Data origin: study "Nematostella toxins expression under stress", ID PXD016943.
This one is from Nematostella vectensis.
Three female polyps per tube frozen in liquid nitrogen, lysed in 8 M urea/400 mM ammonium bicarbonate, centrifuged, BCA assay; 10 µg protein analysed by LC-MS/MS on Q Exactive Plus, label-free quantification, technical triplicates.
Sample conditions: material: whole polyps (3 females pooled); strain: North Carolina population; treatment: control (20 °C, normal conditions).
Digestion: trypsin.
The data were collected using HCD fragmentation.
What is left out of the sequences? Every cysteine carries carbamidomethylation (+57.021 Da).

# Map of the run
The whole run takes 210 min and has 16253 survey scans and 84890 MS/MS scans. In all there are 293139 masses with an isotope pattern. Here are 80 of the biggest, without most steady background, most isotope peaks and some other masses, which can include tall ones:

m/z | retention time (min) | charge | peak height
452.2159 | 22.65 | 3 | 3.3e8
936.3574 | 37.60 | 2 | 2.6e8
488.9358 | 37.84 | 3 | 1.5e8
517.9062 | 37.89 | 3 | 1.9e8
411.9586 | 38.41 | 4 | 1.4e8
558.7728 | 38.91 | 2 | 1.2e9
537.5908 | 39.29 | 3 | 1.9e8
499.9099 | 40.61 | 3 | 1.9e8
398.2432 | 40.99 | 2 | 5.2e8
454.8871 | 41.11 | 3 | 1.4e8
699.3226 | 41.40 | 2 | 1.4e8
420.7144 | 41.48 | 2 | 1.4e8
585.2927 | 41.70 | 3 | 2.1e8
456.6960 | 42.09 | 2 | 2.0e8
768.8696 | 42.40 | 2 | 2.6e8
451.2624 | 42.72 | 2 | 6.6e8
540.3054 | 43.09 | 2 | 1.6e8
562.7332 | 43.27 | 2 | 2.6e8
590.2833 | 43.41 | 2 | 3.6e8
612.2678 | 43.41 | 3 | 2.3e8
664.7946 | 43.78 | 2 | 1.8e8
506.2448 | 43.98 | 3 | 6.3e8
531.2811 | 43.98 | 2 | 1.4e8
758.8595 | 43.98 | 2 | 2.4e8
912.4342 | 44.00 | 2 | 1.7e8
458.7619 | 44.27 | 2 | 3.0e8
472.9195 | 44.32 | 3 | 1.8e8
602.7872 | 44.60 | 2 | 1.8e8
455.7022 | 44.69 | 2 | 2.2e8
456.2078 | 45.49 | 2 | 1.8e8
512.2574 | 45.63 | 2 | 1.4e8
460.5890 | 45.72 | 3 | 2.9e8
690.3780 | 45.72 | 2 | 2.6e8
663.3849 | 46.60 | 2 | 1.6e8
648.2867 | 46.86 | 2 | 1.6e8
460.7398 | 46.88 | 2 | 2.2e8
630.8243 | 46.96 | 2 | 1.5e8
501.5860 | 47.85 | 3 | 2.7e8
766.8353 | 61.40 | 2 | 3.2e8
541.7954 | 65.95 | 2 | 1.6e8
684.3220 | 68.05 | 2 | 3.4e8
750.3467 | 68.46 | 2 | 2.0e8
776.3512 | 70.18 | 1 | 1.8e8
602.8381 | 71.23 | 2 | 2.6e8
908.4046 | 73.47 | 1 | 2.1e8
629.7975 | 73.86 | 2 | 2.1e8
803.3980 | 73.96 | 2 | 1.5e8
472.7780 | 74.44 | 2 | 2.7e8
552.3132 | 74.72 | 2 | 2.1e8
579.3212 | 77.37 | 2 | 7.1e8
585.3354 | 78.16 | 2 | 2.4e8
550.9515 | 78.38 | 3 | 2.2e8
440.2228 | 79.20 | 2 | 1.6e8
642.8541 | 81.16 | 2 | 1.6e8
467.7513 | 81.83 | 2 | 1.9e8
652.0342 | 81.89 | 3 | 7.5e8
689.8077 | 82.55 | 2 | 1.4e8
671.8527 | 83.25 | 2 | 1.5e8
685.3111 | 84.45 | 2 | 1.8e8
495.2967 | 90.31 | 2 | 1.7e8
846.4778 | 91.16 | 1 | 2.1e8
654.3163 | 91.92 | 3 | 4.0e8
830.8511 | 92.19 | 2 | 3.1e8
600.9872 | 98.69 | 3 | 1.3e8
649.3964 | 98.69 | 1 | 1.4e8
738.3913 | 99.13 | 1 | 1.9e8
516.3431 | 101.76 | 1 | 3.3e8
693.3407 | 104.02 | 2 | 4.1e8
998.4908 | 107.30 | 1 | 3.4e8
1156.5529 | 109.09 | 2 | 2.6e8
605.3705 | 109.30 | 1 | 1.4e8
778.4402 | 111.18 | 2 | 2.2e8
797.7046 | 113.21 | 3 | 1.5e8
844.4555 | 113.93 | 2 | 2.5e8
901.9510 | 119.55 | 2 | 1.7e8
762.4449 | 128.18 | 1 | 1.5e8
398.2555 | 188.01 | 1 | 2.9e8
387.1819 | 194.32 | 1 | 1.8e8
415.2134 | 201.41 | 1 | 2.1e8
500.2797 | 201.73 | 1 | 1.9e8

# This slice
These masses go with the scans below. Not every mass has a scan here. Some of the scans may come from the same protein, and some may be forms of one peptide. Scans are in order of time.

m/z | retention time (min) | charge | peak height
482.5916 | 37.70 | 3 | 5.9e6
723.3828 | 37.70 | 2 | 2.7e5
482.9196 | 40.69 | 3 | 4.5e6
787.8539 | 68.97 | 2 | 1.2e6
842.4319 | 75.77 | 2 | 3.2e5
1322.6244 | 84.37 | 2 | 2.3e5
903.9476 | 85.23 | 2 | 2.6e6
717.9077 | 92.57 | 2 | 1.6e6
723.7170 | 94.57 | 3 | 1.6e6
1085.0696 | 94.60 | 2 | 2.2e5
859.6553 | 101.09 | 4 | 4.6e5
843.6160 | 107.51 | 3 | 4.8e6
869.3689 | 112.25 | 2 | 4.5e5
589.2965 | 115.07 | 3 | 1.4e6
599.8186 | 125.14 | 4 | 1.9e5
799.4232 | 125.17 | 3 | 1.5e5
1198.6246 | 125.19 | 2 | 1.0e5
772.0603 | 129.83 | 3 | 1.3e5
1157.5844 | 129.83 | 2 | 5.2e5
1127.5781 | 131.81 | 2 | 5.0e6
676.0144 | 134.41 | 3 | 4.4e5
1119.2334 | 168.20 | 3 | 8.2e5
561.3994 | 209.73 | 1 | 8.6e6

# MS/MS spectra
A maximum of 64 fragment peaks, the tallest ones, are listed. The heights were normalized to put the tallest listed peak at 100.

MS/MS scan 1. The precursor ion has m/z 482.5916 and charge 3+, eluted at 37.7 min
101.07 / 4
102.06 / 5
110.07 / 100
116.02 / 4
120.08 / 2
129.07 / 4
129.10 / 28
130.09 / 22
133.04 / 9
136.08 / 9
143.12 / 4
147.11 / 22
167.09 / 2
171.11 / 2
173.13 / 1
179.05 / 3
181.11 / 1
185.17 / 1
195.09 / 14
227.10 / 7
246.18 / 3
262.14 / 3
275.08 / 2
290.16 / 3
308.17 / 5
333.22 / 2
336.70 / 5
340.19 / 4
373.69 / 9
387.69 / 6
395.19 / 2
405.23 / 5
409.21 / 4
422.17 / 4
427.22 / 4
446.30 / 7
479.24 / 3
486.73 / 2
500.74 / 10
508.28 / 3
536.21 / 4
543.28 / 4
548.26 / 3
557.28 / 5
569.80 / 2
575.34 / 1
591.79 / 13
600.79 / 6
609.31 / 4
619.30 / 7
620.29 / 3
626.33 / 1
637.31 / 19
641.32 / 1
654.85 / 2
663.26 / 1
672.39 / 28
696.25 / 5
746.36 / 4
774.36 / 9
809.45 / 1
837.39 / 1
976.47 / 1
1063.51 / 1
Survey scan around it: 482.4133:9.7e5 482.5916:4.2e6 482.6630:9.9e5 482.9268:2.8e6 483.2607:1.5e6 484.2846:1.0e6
Peptide: HGINGSAHPELSVK
Certainty: secure
Matched peaks:
147.11 y1
246.18 y2
333.22 y3
446.30 y4
575.34 y5
672.39 y6
336.70 y6^2+
809.45 y7
405.23 y7^2+
569.80 y11^2+
626.33 y12^2+
654.85 y13^2+
195.09 b2
308.17 b3
479.24 b5
637.31 b7
774.36 b8
387.69 b8^2+
500.74 b10^2+
557.28 b11^2+
600.79 b12^2+
129.10 y1-H2O
130.09 y1-NH3
290.16 b3-H2O
548.26 b6-H2O
619.30 b7-H2O
591.79 b12-H2O^2+
641.32 b13-H2O^2+
167.09 a2
609.31 a7
143.12 int. GI-CO
171.11 int. GI
227.10 int. PE
340.19 int. PEL
427.22 int. PELS
102.06 immonium E
110.07 immonium H

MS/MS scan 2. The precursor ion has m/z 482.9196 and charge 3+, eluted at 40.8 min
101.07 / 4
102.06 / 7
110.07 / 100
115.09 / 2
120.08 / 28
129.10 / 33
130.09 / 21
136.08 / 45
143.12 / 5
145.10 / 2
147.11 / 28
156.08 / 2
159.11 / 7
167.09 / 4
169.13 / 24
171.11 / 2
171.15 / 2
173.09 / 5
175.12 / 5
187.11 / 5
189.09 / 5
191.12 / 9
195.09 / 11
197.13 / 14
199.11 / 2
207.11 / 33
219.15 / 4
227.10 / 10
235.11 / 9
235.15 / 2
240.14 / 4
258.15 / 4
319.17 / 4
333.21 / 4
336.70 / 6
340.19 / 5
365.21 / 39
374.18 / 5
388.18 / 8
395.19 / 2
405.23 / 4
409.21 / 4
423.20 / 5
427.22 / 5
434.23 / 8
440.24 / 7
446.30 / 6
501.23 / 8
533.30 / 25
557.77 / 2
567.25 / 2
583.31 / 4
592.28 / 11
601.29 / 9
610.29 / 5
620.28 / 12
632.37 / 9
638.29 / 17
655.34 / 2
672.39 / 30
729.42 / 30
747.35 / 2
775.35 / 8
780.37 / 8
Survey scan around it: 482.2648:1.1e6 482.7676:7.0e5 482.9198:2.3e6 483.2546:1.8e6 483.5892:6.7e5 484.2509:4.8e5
Compared with scan 1, the neutral mass is about 0.98 Da heavier. The peaks in common include that scan's b2, y1, y3, y4, y6, y6^2+ and y7^2+. Shifted by that mass, divided by the ion's charge: that scan's b7 to 638.29, b8 to 775.35, b8^2+ to 388.18, b10^2+ to 501.23, b11^2+ to 557.77.
Peptide: HGIN(deam)GSAHPELSVK
Certainty: secure
Matched peaks:
147.11 y1
333.21 y3
446.30 y4
672.39 y6
336.70 y6^2+
405.23 y7^2+
655.34 y13^2+
195.09 b2
423.20 b4
567.25 b6
638.29 b7
775.35 b8
388.18 b8^2+
501.23 b10^2+
557.77 b11^2+
601.29 b12^2+
129.10 y1-H2O
130.09 y1-NH3
620.28 b7-H2O
592.28 b12-H2O^2+
167.09 a2
610.29 a7
143.12 int. GI-CO
159.11 int. SV-CO
171.11 int. GI
187.11 int. SV
199.11 int. PE-CO
227.10 int. PE
340.19 int. PEL
427.22 int. PELS
102.06 immonium E
110.07 immonium H

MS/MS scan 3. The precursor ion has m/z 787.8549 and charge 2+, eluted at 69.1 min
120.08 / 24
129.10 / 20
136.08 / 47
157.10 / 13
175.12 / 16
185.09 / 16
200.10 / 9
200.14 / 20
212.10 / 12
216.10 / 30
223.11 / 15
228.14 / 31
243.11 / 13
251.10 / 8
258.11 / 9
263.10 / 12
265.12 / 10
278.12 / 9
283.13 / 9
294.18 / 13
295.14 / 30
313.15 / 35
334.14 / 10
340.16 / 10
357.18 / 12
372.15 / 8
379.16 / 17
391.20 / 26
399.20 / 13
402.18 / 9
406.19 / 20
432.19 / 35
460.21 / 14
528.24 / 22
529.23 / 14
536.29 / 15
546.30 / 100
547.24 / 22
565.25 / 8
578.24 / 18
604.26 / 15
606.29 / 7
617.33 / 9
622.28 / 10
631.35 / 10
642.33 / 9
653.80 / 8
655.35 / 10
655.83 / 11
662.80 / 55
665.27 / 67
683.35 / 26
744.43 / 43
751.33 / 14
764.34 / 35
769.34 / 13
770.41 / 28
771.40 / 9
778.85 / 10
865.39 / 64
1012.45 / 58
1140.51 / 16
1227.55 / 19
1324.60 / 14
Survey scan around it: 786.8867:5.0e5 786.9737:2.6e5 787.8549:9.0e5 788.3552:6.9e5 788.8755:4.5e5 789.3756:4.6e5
Peptide: YSPSQFTVSGDCAR
Certainty: secure
Matched peaks:
175.12 y1
406.19 y3
578.24 y5
665.27 y6
764.34 y7
865.39 y8
1012.45 y9
1140.51 y10
1227.55 y11
1324.60 y12
662.80 y12^2+
251.10 b2
653.80 y12-H2O^2+
223.11 a2
778.85 precursor-H2O^2+
295.14 int. PSQ-H2O
313.15 int. PSQ
120.08 immonium F
136.08 immonium Y

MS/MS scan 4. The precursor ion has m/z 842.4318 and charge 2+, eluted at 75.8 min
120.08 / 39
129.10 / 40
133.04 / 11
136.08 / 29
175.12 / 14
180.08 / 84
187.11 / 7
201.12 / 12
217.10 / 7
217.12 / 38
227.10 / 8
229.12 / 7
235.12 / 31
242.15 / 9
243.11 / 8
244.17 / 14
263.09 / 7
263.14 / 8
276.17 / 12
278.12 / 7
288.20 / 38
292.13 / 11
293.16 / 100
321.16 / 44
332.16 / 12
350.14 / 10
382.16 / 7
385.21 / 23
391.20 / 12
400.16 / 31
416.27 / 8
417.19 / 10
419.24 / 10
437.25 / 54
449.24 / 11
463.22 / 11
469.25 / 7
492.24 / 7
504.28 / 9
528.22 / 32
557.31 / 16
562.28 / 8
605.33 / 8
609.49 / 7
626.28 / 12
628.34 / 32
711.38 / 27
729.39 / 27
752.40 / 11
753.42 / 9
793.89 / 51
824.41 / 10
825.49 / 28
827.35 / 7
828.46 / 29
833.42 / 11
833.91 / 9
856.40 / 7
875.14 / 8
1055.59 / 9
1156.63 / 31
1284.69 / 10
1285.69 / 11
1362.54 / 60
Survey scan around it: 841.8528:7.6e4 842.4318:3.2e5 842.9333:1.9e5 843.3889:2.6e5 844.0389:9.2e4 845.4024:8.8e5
Peptide: DFHQTNIVTPDQIR
Certainty: secure
Matched peaks:
175.12 y1
288.20 y2
416.27 y3
628.34 y5
729.39 y6
828.46 y7
1055.59 y9
1156.63 y10
1284.69 y11
711.38 y12^2+
400.16 b3
528.22 b4
856.40 b7
626.28 b11-NH3^2+
833.42 precursor-H2O^2+
833.91 precursor-NH3^2+
120.08 immonium F
1285.69 y11 M+1

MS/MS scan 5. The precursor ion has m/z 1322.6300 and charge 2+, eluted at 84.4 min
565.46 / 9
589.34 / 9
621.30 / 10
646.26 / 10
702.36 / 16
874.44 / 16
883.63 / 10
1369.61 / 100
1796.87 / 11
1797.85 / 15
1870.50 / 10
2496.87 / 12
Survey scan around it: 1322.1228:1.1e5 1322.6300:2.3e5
Peptide: AIADDCLSPAFVANHADTAPNSTQR with an M+2 precursor
Certainty: uncertain
Matched peaks:
702.36 y6
874.44 y8
1796.87 y17
646.26 b6

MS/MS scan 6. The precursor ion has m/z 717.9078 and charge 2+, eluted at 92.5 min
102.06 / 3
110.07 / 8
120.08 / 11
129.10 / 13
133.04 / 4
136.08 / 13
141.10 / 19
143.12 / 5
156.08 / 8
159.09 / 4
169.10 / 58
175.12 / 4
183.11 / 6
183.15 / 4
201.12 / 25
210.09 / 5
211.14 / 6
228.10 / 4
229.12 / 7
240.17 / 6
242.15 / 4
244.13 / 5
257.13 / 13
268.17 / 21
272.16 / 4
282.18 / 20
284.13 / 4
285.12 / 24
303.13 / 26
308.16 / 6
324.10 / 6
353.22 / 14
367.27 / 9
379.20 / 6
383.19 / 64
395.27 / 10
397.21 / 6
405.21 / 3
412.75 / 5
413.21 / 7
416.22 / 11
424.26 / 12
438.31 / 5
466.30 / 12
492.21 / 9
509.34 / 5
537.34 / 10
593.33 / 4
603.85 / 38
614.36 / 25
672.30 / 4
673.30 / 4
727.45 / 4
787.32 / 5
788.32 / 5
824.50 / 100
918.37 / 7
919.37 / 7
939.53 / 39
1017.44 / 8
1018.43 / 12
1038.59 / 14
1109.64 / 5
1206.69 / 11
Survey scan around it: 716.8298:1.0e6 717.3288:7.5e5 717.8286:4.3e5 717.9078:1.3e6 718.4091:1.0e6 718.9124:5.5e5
Peptide: EVPAVDPLPTIQR
Certainty: secure
Matched peaks:
175.12 y1
614.36 y5
727.45 y6
824.50 y7
412.75 y7^2+
939.53 y8
1038.59 y9
1109.64 y10
1206.69 y11
603.85 y11^2+
229.12 b2
397.21 b4
308.16 b3-H2O
379.20 b4-H2O
102.06 a1
201.12 a2
268.17 int. VPA
383.19 int. PAVD
593.33 int. PAVDPL

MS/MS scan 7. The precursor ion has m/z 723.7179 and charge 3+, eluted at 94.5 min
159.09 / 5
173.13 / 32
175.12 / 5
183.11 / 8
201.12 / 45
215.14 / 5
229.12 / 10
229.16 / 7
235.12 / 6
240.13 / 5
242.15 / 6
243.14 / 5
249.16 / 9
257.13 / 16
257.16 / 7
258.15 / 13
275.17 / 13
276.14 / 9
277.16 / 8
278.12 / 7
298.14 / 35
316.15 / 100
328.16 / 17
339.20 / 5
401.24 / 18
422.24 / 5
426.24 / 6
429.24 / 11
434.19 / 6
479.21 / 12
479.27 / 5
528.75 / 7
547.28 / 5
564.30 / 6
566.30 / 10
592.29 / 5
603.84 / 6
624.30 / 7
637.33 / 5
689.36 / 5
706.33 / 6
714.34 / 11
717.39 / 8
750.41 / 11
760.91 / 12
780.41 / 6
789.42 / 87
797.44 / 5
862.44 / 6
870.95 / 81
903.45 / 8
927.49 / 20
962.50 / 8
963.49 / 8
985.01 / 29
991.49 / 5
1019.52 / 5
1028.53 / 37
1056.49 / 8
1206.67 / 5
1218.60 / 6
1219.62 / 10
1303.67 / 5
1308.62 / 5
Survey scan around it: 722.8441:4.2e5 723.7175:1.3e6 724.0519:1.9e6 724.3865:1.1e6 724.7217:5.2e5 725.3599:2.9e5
Peptide: ISDLYGSTLTRPDIASGFQK
Certainty: secure
Matched peaks:
275.17 y2
422.24 y3
479.27 y4
240.13 y4^2+
566.30 y5
637.33 y6
750.41 y7
962.50 y9
717.39 y13^2+
760.91 y14^2+
789.42 y15^2+
870.95 y16^2+
927.49 y17^2+
985.01 y18^2+
1028.53 y19^2+
201.12 b2
316.15 b3
429.24 b4
592.29 b5
257.16 y2-H2O
258.15 y2-NH3
780.41 y15-H2O^2+
862.44 y16-NH3^2+
1019.52 y19-H2O^2+
183.11 b2-H2O
298.14 b3-H2O
173.13 a2
401.24 a4
564.30 a5
215.14 int. TL
229.12 int. DL
249.16 int. LY-CO
276.14 int. FQ
277.16 int. LY

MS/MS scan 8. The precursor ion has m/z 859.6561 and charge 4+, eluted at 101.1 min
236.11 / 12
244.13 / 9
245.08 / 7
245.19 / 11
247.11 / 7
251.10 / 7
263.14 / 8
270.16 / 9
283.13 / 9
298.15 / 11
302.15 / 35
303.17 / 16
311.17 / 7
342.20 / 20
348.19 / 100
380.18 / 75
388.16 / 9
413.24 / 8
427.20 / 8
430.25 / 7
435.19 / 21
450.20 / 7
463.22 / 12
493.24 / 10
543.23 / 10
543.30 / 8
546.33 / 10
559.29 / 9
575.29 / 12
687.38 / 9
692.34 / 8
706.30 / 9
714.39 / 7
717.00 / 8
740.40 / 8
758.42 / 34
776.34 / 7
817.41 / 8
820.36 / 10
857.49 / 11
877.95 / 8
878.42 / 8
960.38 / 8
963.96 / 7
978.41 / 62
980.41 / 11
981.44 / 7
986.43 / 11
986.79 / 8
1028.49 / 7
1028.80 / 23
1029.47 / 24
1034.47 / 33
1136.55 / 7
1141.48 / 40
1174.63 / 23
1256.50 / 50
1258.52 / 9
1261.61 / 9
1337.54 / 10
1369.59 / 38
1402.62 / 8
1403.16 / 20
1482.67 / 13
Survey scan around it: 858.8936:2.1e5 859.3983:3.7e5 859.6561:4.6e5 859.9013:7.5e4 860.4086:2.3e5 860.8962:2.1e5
Peptide: none found

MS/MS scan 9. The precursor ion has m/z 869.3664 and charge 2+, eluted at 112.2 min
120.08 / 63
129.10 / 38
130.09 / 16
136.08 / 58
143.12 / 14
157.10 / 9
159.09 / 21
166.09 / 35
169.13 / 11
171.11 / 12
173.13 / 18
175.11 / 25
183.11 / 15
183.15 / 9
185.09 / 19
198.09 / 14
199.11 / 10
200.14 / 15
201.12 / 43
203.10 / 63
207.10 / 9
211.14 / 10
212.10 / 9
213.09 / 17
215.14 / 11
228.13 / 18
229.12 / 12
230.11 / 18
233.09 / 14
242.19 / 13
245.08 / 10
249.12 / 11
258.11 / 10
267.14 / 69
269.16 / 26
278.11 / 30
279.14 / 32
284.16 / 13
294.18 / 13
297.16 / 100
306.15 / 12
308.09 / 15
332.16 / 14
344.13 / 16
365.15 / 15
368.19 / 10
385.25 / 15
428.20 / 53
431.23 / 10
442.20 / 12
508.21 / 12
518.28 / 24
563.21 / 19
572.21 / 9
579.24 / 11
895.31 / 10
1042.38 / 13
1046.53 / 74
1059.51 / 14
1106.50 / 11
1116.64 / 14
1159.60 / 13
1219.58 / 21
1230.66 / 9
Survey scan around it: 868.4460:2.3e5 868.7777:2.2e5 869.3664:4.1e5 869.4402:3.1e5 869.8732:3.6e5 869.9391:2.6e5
Peptide: YNSADDDNFTQVTTF
Certainty: probable
Matched peaks:
166.09 y1
267.14 y2
368.19 y3
278.11 b2
365.15 b3
895.31 b8
1042.38 b9
249.12 y2-H2O
120.08 immonium F
136.08 immonium Y

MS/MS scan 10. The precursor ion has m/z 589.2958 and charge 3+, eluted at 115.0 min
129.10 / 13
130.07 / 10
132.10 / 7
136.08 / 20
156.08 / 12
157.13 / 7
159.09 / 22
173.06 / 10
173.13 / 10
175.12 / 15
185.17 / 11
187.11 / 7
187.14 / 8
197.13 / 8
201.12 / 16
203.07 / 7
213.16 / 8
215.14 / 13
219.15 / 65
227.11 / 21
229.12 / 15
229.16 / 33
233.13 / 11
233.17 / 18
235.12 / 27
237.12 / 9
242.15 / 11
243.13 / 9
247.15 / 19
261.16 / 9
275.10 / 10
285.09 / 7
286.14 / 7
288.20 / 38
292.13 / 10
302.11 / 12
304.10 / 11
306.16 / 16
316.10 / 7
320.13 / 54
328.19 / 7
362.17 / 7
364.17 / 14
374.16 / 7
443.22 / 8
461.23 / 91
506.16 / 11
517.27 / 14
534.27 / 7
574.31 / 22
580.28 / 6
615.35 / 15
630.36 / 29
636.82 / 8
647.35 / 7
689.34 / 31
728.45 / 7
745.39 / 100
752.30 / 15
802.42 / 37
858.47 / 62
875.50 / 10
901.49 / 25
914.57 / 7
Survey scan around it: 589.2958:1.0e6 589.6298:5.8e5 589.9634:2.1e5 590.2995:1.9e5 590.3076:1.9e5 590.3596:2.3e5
Peptide: VFDSMGDIVLDIPHAH
Certainty: secure
Matched peaks:
156.08 y1
227.11 y2
364.17 y3
461.23 y4
574.31 y5
689.34 y6
802.42 y7
901.49 y8
247.15 b2
362.17 b3
752.30 b7
443.22 y4-H2O
219.15 a2
286.14 int. GDI
304.10 int. MGD
306.16 int. PHA
328.19 int. DIV

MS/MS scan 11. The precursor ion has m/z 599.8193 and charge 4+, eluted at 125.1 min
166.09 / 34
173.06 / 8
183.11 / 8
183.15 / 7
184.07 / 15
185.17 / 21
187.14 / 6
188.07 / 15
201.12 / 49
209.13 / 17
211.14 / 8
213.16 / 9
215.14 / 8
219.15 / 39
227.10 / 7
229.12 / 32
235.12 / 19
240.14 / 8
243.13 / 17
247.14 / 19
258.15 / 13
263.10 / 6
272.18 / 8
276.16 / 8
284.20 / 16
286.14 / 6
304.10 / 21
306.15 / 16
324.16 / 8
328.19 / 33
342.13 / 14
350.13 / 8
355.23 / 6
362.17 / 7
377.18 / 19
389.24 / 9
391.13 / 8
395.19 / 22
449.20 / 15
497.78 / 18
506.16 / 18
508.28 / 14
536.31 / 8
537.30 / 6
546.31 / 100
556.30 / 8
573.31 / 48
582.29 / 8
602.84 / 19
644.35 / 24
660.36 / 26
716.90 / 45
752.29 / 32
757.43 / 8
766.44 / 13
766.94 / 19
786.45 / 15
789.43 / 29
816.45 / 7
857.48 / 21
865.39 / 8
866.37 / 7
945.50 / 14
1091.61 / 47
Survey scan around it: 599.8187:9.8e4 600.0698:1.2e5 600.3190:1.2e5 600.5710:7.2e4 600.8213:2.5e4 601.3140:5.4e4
Relative to scan 10, this peptide measures about 630.38 Da heavier. The peaks in common include scan 10's b2, b3 and b7. Shifted by that mass: scan 10's y1 to 786.45 (y6 here), y2 to 857.48 (y7 here), y4 to 1091.61 (y9 here).
Peptide: VFDSMGDIVLDIPHAHIFLEK
Certainty: secure
Matched peaks:
276.16 y2
389.24 y3
536.31 y4
786.45 y6
857.48 y7
497.78 y8^2+
1091.61 y9
546.31 y9^2+
602.84 y10^2+
660.36 y11^2+
716.90 y12^2+
766.44 y13^2+
247.14 b2
362.17 b3
449.20 b4
752.29 b7
865.39 b8
258.15 y2-H2O
537.30 y9-H2O^2+
757.43 y13-H2O^2+
219.15 a2
173.06 int. GD
183.15 int. IP-CO
185.17 int. IV-CO
201.12 int. DI-CO
211.14 int. IP
213.16 int. IV
215.14 int. LE-CO
229.12 int. DI
235.12 int. PH
243.13 int. LE
263.10 int. FD
286.14 int. GDI
304.10 int. MGD
328.19 int. DIV
350.13 int. FDS
391.13 int. DSMG
556.30 int. PHAHI
766.94 y13^2+ M+1

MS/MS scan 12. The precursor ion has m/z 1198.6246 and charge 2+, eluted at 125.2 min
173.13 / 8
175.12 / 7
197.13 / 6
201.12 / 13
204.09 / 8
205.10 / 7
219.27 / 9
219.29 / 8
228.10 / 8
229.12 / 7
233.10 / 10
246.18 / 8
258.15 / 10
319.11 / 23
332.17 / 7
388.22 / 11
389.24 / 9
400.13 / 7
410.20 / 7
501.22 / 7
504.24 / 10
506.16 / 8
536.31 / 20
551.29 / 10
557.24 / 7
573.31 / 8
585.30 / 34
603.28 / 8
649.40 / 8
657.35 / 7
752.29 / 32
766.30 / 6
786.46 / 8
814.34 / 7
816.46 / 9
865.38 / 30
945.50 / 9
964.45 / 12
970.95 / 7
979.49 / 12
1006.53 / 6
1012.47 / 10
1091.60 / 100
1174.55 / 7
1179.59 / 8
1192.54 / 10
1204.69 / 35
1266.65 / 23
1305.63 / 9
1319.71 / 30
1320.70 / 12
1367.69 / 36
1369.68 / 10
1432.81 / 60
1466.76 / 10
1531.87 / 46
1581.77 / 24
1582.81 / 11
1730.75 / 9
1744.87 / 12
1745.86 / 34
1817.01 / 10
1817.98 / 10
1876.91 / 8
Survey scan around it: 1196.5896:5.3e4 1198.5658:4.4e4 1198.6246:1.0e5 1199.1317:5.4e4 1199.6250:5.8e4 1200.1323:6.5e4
Same neutral mass as scan 11, in a different charge state and at about the same time. The peaks in common include that scan's b7, b8, y3, y4, y6 and y9.
Peptide: VFDSMGDIVLDIPHAHIFLEK
Certainty: secure
Matched peaks:
389.24 y3
536.31 y4
649.40 y5
786.46 y6
1091.60 y9
1204.69 y10
1319.71 y11
1432.81 y12
1531.87 y13
1817.01 y16
752.29 b7
865.38 b8
964.45 b9
1192.54 b11
1305.63 b12
258.15 y2-H2O
1174.55 b11-H2O
201.12 int. DI-CO
229.12 int. DI

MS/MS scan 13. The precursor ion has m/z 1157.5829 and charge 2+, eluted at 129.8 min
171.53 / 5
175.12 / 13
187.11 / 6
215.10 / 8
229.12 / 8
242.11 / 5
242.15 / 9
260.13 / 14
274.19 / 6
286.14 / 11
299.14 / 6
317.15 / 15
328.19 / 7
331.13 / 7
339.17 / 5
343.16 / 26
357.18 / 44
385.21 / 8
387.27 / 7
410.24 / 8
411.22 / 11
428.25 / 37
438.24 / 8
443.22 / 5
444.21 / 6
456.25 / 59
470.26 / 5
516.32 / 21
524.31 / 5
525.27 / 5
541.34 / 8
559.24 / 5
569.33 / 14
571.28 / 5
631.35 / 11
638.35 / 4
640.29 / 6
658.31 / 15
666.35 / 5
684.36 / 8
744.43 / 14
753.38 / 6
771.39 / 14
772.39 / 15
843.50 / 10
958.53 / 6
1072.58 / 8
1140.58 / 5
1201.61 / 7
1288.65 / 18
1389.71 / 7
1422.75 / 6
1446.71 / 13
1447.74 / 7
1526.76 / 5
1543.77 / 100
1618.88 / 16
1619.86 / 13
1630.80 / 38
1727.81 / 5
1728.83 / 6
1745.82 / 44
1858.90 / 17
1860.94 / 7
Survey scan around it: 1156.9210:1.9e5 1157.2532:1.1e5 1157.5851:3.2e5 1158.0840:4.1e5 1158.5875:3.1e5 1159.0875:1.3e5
Peptide: AGIDVIDSPGTSENDVLDELVR
Certainty: secure
Matched peaks:
175.12 y1
274.19 y2
387.27 y3
516.32 y4
631.35 y5
744.43 y6
843.50 y7
958.53 y8
1072.58 y9
1201.61 y10
1288.65 y11
1446.71 y13
1543.77 y14
772.39 y14^2+
1630.80 y15
1745.82 y16
1858.90 y17
242.15 b3
357.18 b4
456.25 b5
569.33 b6
684.36 b7
771.39 b8
1727.81 y16-H2O
339.17 b4-H2O
438.24 b5-H2O
666.35 b7-H2O
753.38 b8-H2O
428.25 a5
541.34 a6
187.11 int. DV-CO
215.10 int. DV
229.12 int. ID
242.11 int. SPG
286.14 int. GID
328.19 int. IDV
331.13 int. SEN
343.16 int. SPGT
385.21 int. GIDV
443.22 int. DVID

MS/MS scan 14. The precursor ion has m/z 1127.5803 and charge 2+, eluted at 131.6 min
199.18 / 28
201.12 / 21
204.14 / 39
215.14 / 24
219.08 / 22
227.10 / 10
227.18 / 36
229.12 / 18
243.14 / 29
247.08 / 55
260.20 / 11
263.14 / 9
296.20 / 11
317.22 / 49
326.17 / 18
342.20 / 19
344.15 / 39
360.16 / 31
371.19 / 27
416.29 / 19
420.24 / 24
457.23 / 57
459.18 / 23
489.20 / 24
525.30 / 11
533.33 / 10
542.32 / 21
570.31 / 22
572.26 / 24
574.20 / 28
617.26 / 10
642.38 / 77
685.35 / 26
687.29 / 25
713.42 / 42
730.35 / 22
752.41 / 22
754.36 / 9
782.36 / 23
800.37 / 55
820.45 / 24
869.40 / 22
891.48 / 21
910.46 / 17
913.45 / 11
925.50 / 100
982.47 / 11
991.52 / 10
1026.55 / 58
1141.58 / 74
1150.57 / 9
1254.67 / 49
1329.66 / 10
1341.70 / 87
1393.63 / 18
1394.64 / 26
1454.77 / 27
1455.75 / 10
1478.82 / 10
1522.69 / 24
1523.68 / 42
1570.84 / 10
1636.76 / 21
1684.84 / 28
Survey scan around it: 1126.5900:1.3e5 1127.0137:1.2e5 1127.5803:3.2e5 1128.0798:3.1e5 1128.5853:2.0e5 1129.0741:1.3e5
Peptide: LLDDLDDLSLDTPDAPEVLGK
Certainty: secure
Matched peaks:
204.14 y2
317.22 y3
416.29 y4
642.38 y6
713.42 y7
925.50 y9
1026.55 y10
1141.58 y11
1254.67 y12
1341.70 y13
1454.77 y14
1684.84 y16
227.18 b2
342.20 b3
457.23 b4
570.31 b5
685.35 b6
800.37 b7
913.45 b8
782.36 b7-H2O
982.47 b9-H2O
199.18 a2
542.32 a5
201.12 int. LS
227.10 int. PE
229.12 int. LD
326.17 int. PEV
344.15 int. LDD
459.18 int. DDLD

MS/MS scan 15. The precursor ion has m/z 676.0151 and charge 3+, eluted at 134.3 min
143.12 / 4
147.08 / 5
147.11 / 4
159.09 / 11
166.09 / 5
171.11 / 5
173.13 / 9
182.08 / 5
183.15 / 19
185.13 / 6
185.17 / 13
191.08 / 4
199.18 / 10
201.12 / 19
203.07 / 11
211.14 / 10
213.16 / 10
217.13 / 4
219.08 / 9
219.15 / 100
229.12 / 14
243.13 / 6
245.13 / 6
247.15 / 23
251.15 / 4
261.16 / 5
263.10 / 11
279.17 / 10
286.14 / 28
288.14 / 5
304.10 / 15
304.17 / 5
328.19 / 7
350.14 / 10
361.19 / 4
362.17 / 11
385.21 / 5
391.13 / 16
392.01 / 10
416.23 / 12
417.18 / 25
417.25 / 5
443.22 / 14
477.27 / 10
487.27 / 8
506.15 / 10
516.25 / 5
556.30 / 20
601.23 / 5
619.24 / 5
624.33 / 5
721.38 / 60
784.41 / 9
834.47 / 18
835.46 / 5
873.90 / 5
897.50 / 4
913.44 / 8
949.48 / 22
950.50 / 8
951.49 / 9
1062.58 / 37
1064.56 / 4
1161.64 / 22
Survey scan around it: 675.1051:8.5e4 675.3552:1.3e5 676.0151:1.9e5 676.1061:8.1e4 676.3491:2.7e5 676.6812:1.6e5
Against scan 10, the neutral mass is about 260.16 Da heavier. Shared peaks include that scan's b2 and b3. Moved by the same mass: scan 10's y1 to 416.23 (y3 here), y2 to 487.27 (y4 here), y3 to 624.33 (y5 here), y4 to 721.38 (y6 here), y5 to 834.47 (y7 here).
Peptide: VFDSMGDIVLDIPHAHIF
Certainty: secure
Matched peaks:
166.09 y1
279.17 y2
416.23 y3
487.27 y4
624.33 y5
721.38 y6
361.19 y6^2+
834.47 y7
949.48 y8
1062.58 y9
1161.64 y10
247.15 b2
362.17 b3
261.16 y2-H2O
219.15 a2
183.15 int. IP-CO
185.17 int. IV-CO
191.08 int. SM-CO
201.12 int. DI-CO
203.07 int. DS
211.14 int. IP
213.16 int. IV
219.08 int. SM
229.12 int. DI
251.15 int. HI
263.10 int. FD
286.14 int. GDI
304.10 int. MGD
328.19 int. DIV
350.14 int. FDS
385.21 int. GDIV
391.13 int. DSMG
417.18 int. MGDI
443.22 int. PHAH
556.30 int. PHAHI

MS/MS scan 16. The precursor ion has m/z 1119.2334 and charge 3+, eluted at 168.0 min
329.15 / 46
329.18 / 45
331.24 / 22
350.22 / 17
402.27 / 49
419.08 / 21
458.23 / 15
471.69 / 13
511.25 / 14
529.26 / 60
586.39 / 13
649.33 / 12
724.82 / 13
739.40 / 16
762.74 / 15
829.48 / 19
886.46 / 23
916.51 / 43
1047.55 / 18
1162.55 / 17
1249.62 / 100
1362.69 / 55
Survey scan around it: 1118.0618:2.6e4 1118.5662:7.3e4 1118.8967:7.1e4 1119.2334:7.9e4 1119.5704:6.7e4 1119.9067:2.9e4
Peptide: SLQEAPLFYQGATQSAADLLSDMSNEALAIAK with an M+2 precursor
Certainty: probable
Matched peaks:
331.24 y3
402.27 y4
586.39 y6
829.48 y8
916.51 y9
1047.55 y10
1249.62 y12
1362.69 y13
329.18 b3
458.23 b4
529.26 b5
739.40 b7
886.46 b8
511.25 b5-H2O
329.15 int. QEA

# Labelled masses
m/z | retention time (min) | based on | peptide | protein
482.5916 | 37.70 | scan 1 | HGINGSAHPELSVK | Programmed cell death protein 4 (A7SMV1)
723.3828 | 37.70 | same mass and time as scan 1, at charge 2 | HGINGSAHPELSVK | Programmed cell death protein 4 (A7SMV1)
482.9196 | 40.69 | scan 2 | HGIN(deam)GSAHPELSVK | Programmed cell death protein 4 (A7SMV1)
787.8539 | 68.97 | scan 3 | YSPSQFTVSGDCAR | Catalase immune-responsive domain-containing protein (A7S3Q8)
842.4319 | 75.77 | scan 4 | DFHQTNIVTPDQIR | Programmed cell death protein 4 (A7SMV1)
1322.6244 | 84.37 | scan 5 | AIADDCLSPAFVANHADTAPNSTQR with an M+2 precursor (uncertain) | Programmed cell death protein 4 (A7SMV1), if the peptide is right
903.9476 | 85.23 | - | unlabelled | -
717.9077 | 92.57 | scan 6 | EVPAVDPLPTIQR | Opine dehydrogenase domain-containing protein (A7RLH1)
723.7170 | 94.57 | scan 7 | ISDLYGSTLTRPDIASGFQK | Programmed cell death protein 4 (A7SMV1)
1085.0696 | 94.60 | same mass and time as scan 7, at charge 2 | ISDLYGSTLTRPDIASGFQK | Programmed cell death protein 4 (A7SMV1)
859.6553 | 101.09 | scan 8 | unlabelled | -
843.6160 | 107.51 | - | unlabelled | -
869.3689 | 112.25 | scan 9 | YNSADDDNFTQVTTF | Catalase immune-responsive domain-containing protein (A7S3Q8)
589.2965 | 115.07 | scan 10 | VFDSMGDIVLDIPHAH | Programmed cell death protein 4 (A7SMV1)
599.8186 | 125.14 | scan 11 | VFDSMGDIVLDIPHAHIFLEK | Programmed cell death protein 4 (A7SMV1)
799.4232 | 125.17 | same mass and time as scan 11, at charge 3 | VFDSMGDIVLDIPHAHIFLEK | Programmed cell death protein 4 (A7SMV1)
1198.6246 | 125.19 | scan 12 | VFDSMGDIVLDIPHAHIFLEK | Programmed cell death protein 4 (A7SMV1)
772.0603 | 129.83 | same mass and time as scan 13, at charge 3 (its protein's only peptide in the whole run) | AGIDVIDSPGTSENDVLDELVR | Dynamin N-terminal domain-containing protein (A7RG14) (rests on one peptide)
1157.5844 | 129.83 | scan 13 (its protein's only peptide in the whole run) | AGIDVIDSPGTSENDVLDELVR | Dynamin N-terminal domain-containing protein (A7RG14) (rests on one peptide)
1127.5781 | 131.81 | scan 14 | LLDDLDDLSLDTPDAPEVLGK | Programmed cell death protein 4 (A7SMV1)
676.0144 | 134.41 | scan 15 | VFDSMGDIVLDIPHAHIF | Programmed cell death protein 4 (A7SMV1)
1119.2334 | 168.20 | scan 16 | SLQEAPLFYQGATQSAADLLSDMSNEALAIAK with an M+2 precursor | Opine dehydrogenase domain-containing protein (A7RLH1)
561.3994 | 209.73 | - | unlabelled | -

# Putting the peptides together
- Scans 1, 2, 4, 7, 10, 11, 12, 14 and 15: 7 peptides of Programmed cell death protein 4 (NEMVEDRAFT_v1g233387, A7SMV1). These scans cover residues 52-65, 200-240, 366-379 and 385-405 of its 443 residues. Scan 5 may belong here too.
- Scans 3 and 9: 2 peptides of Catalase immune-responsive domain-containing protein (NEMVEDRAFT_v1g103340, A7S3Q8). These scans cover residues 20-48 of its 106 residues.
- Scans 6 and 16: 2 peptides of Opine dehydrogenase domain-containing protein (NEMVEDRAFT_v1g179381, A7RLH1). These scans cover residues 178-190 and 232-263 of its 402 residues.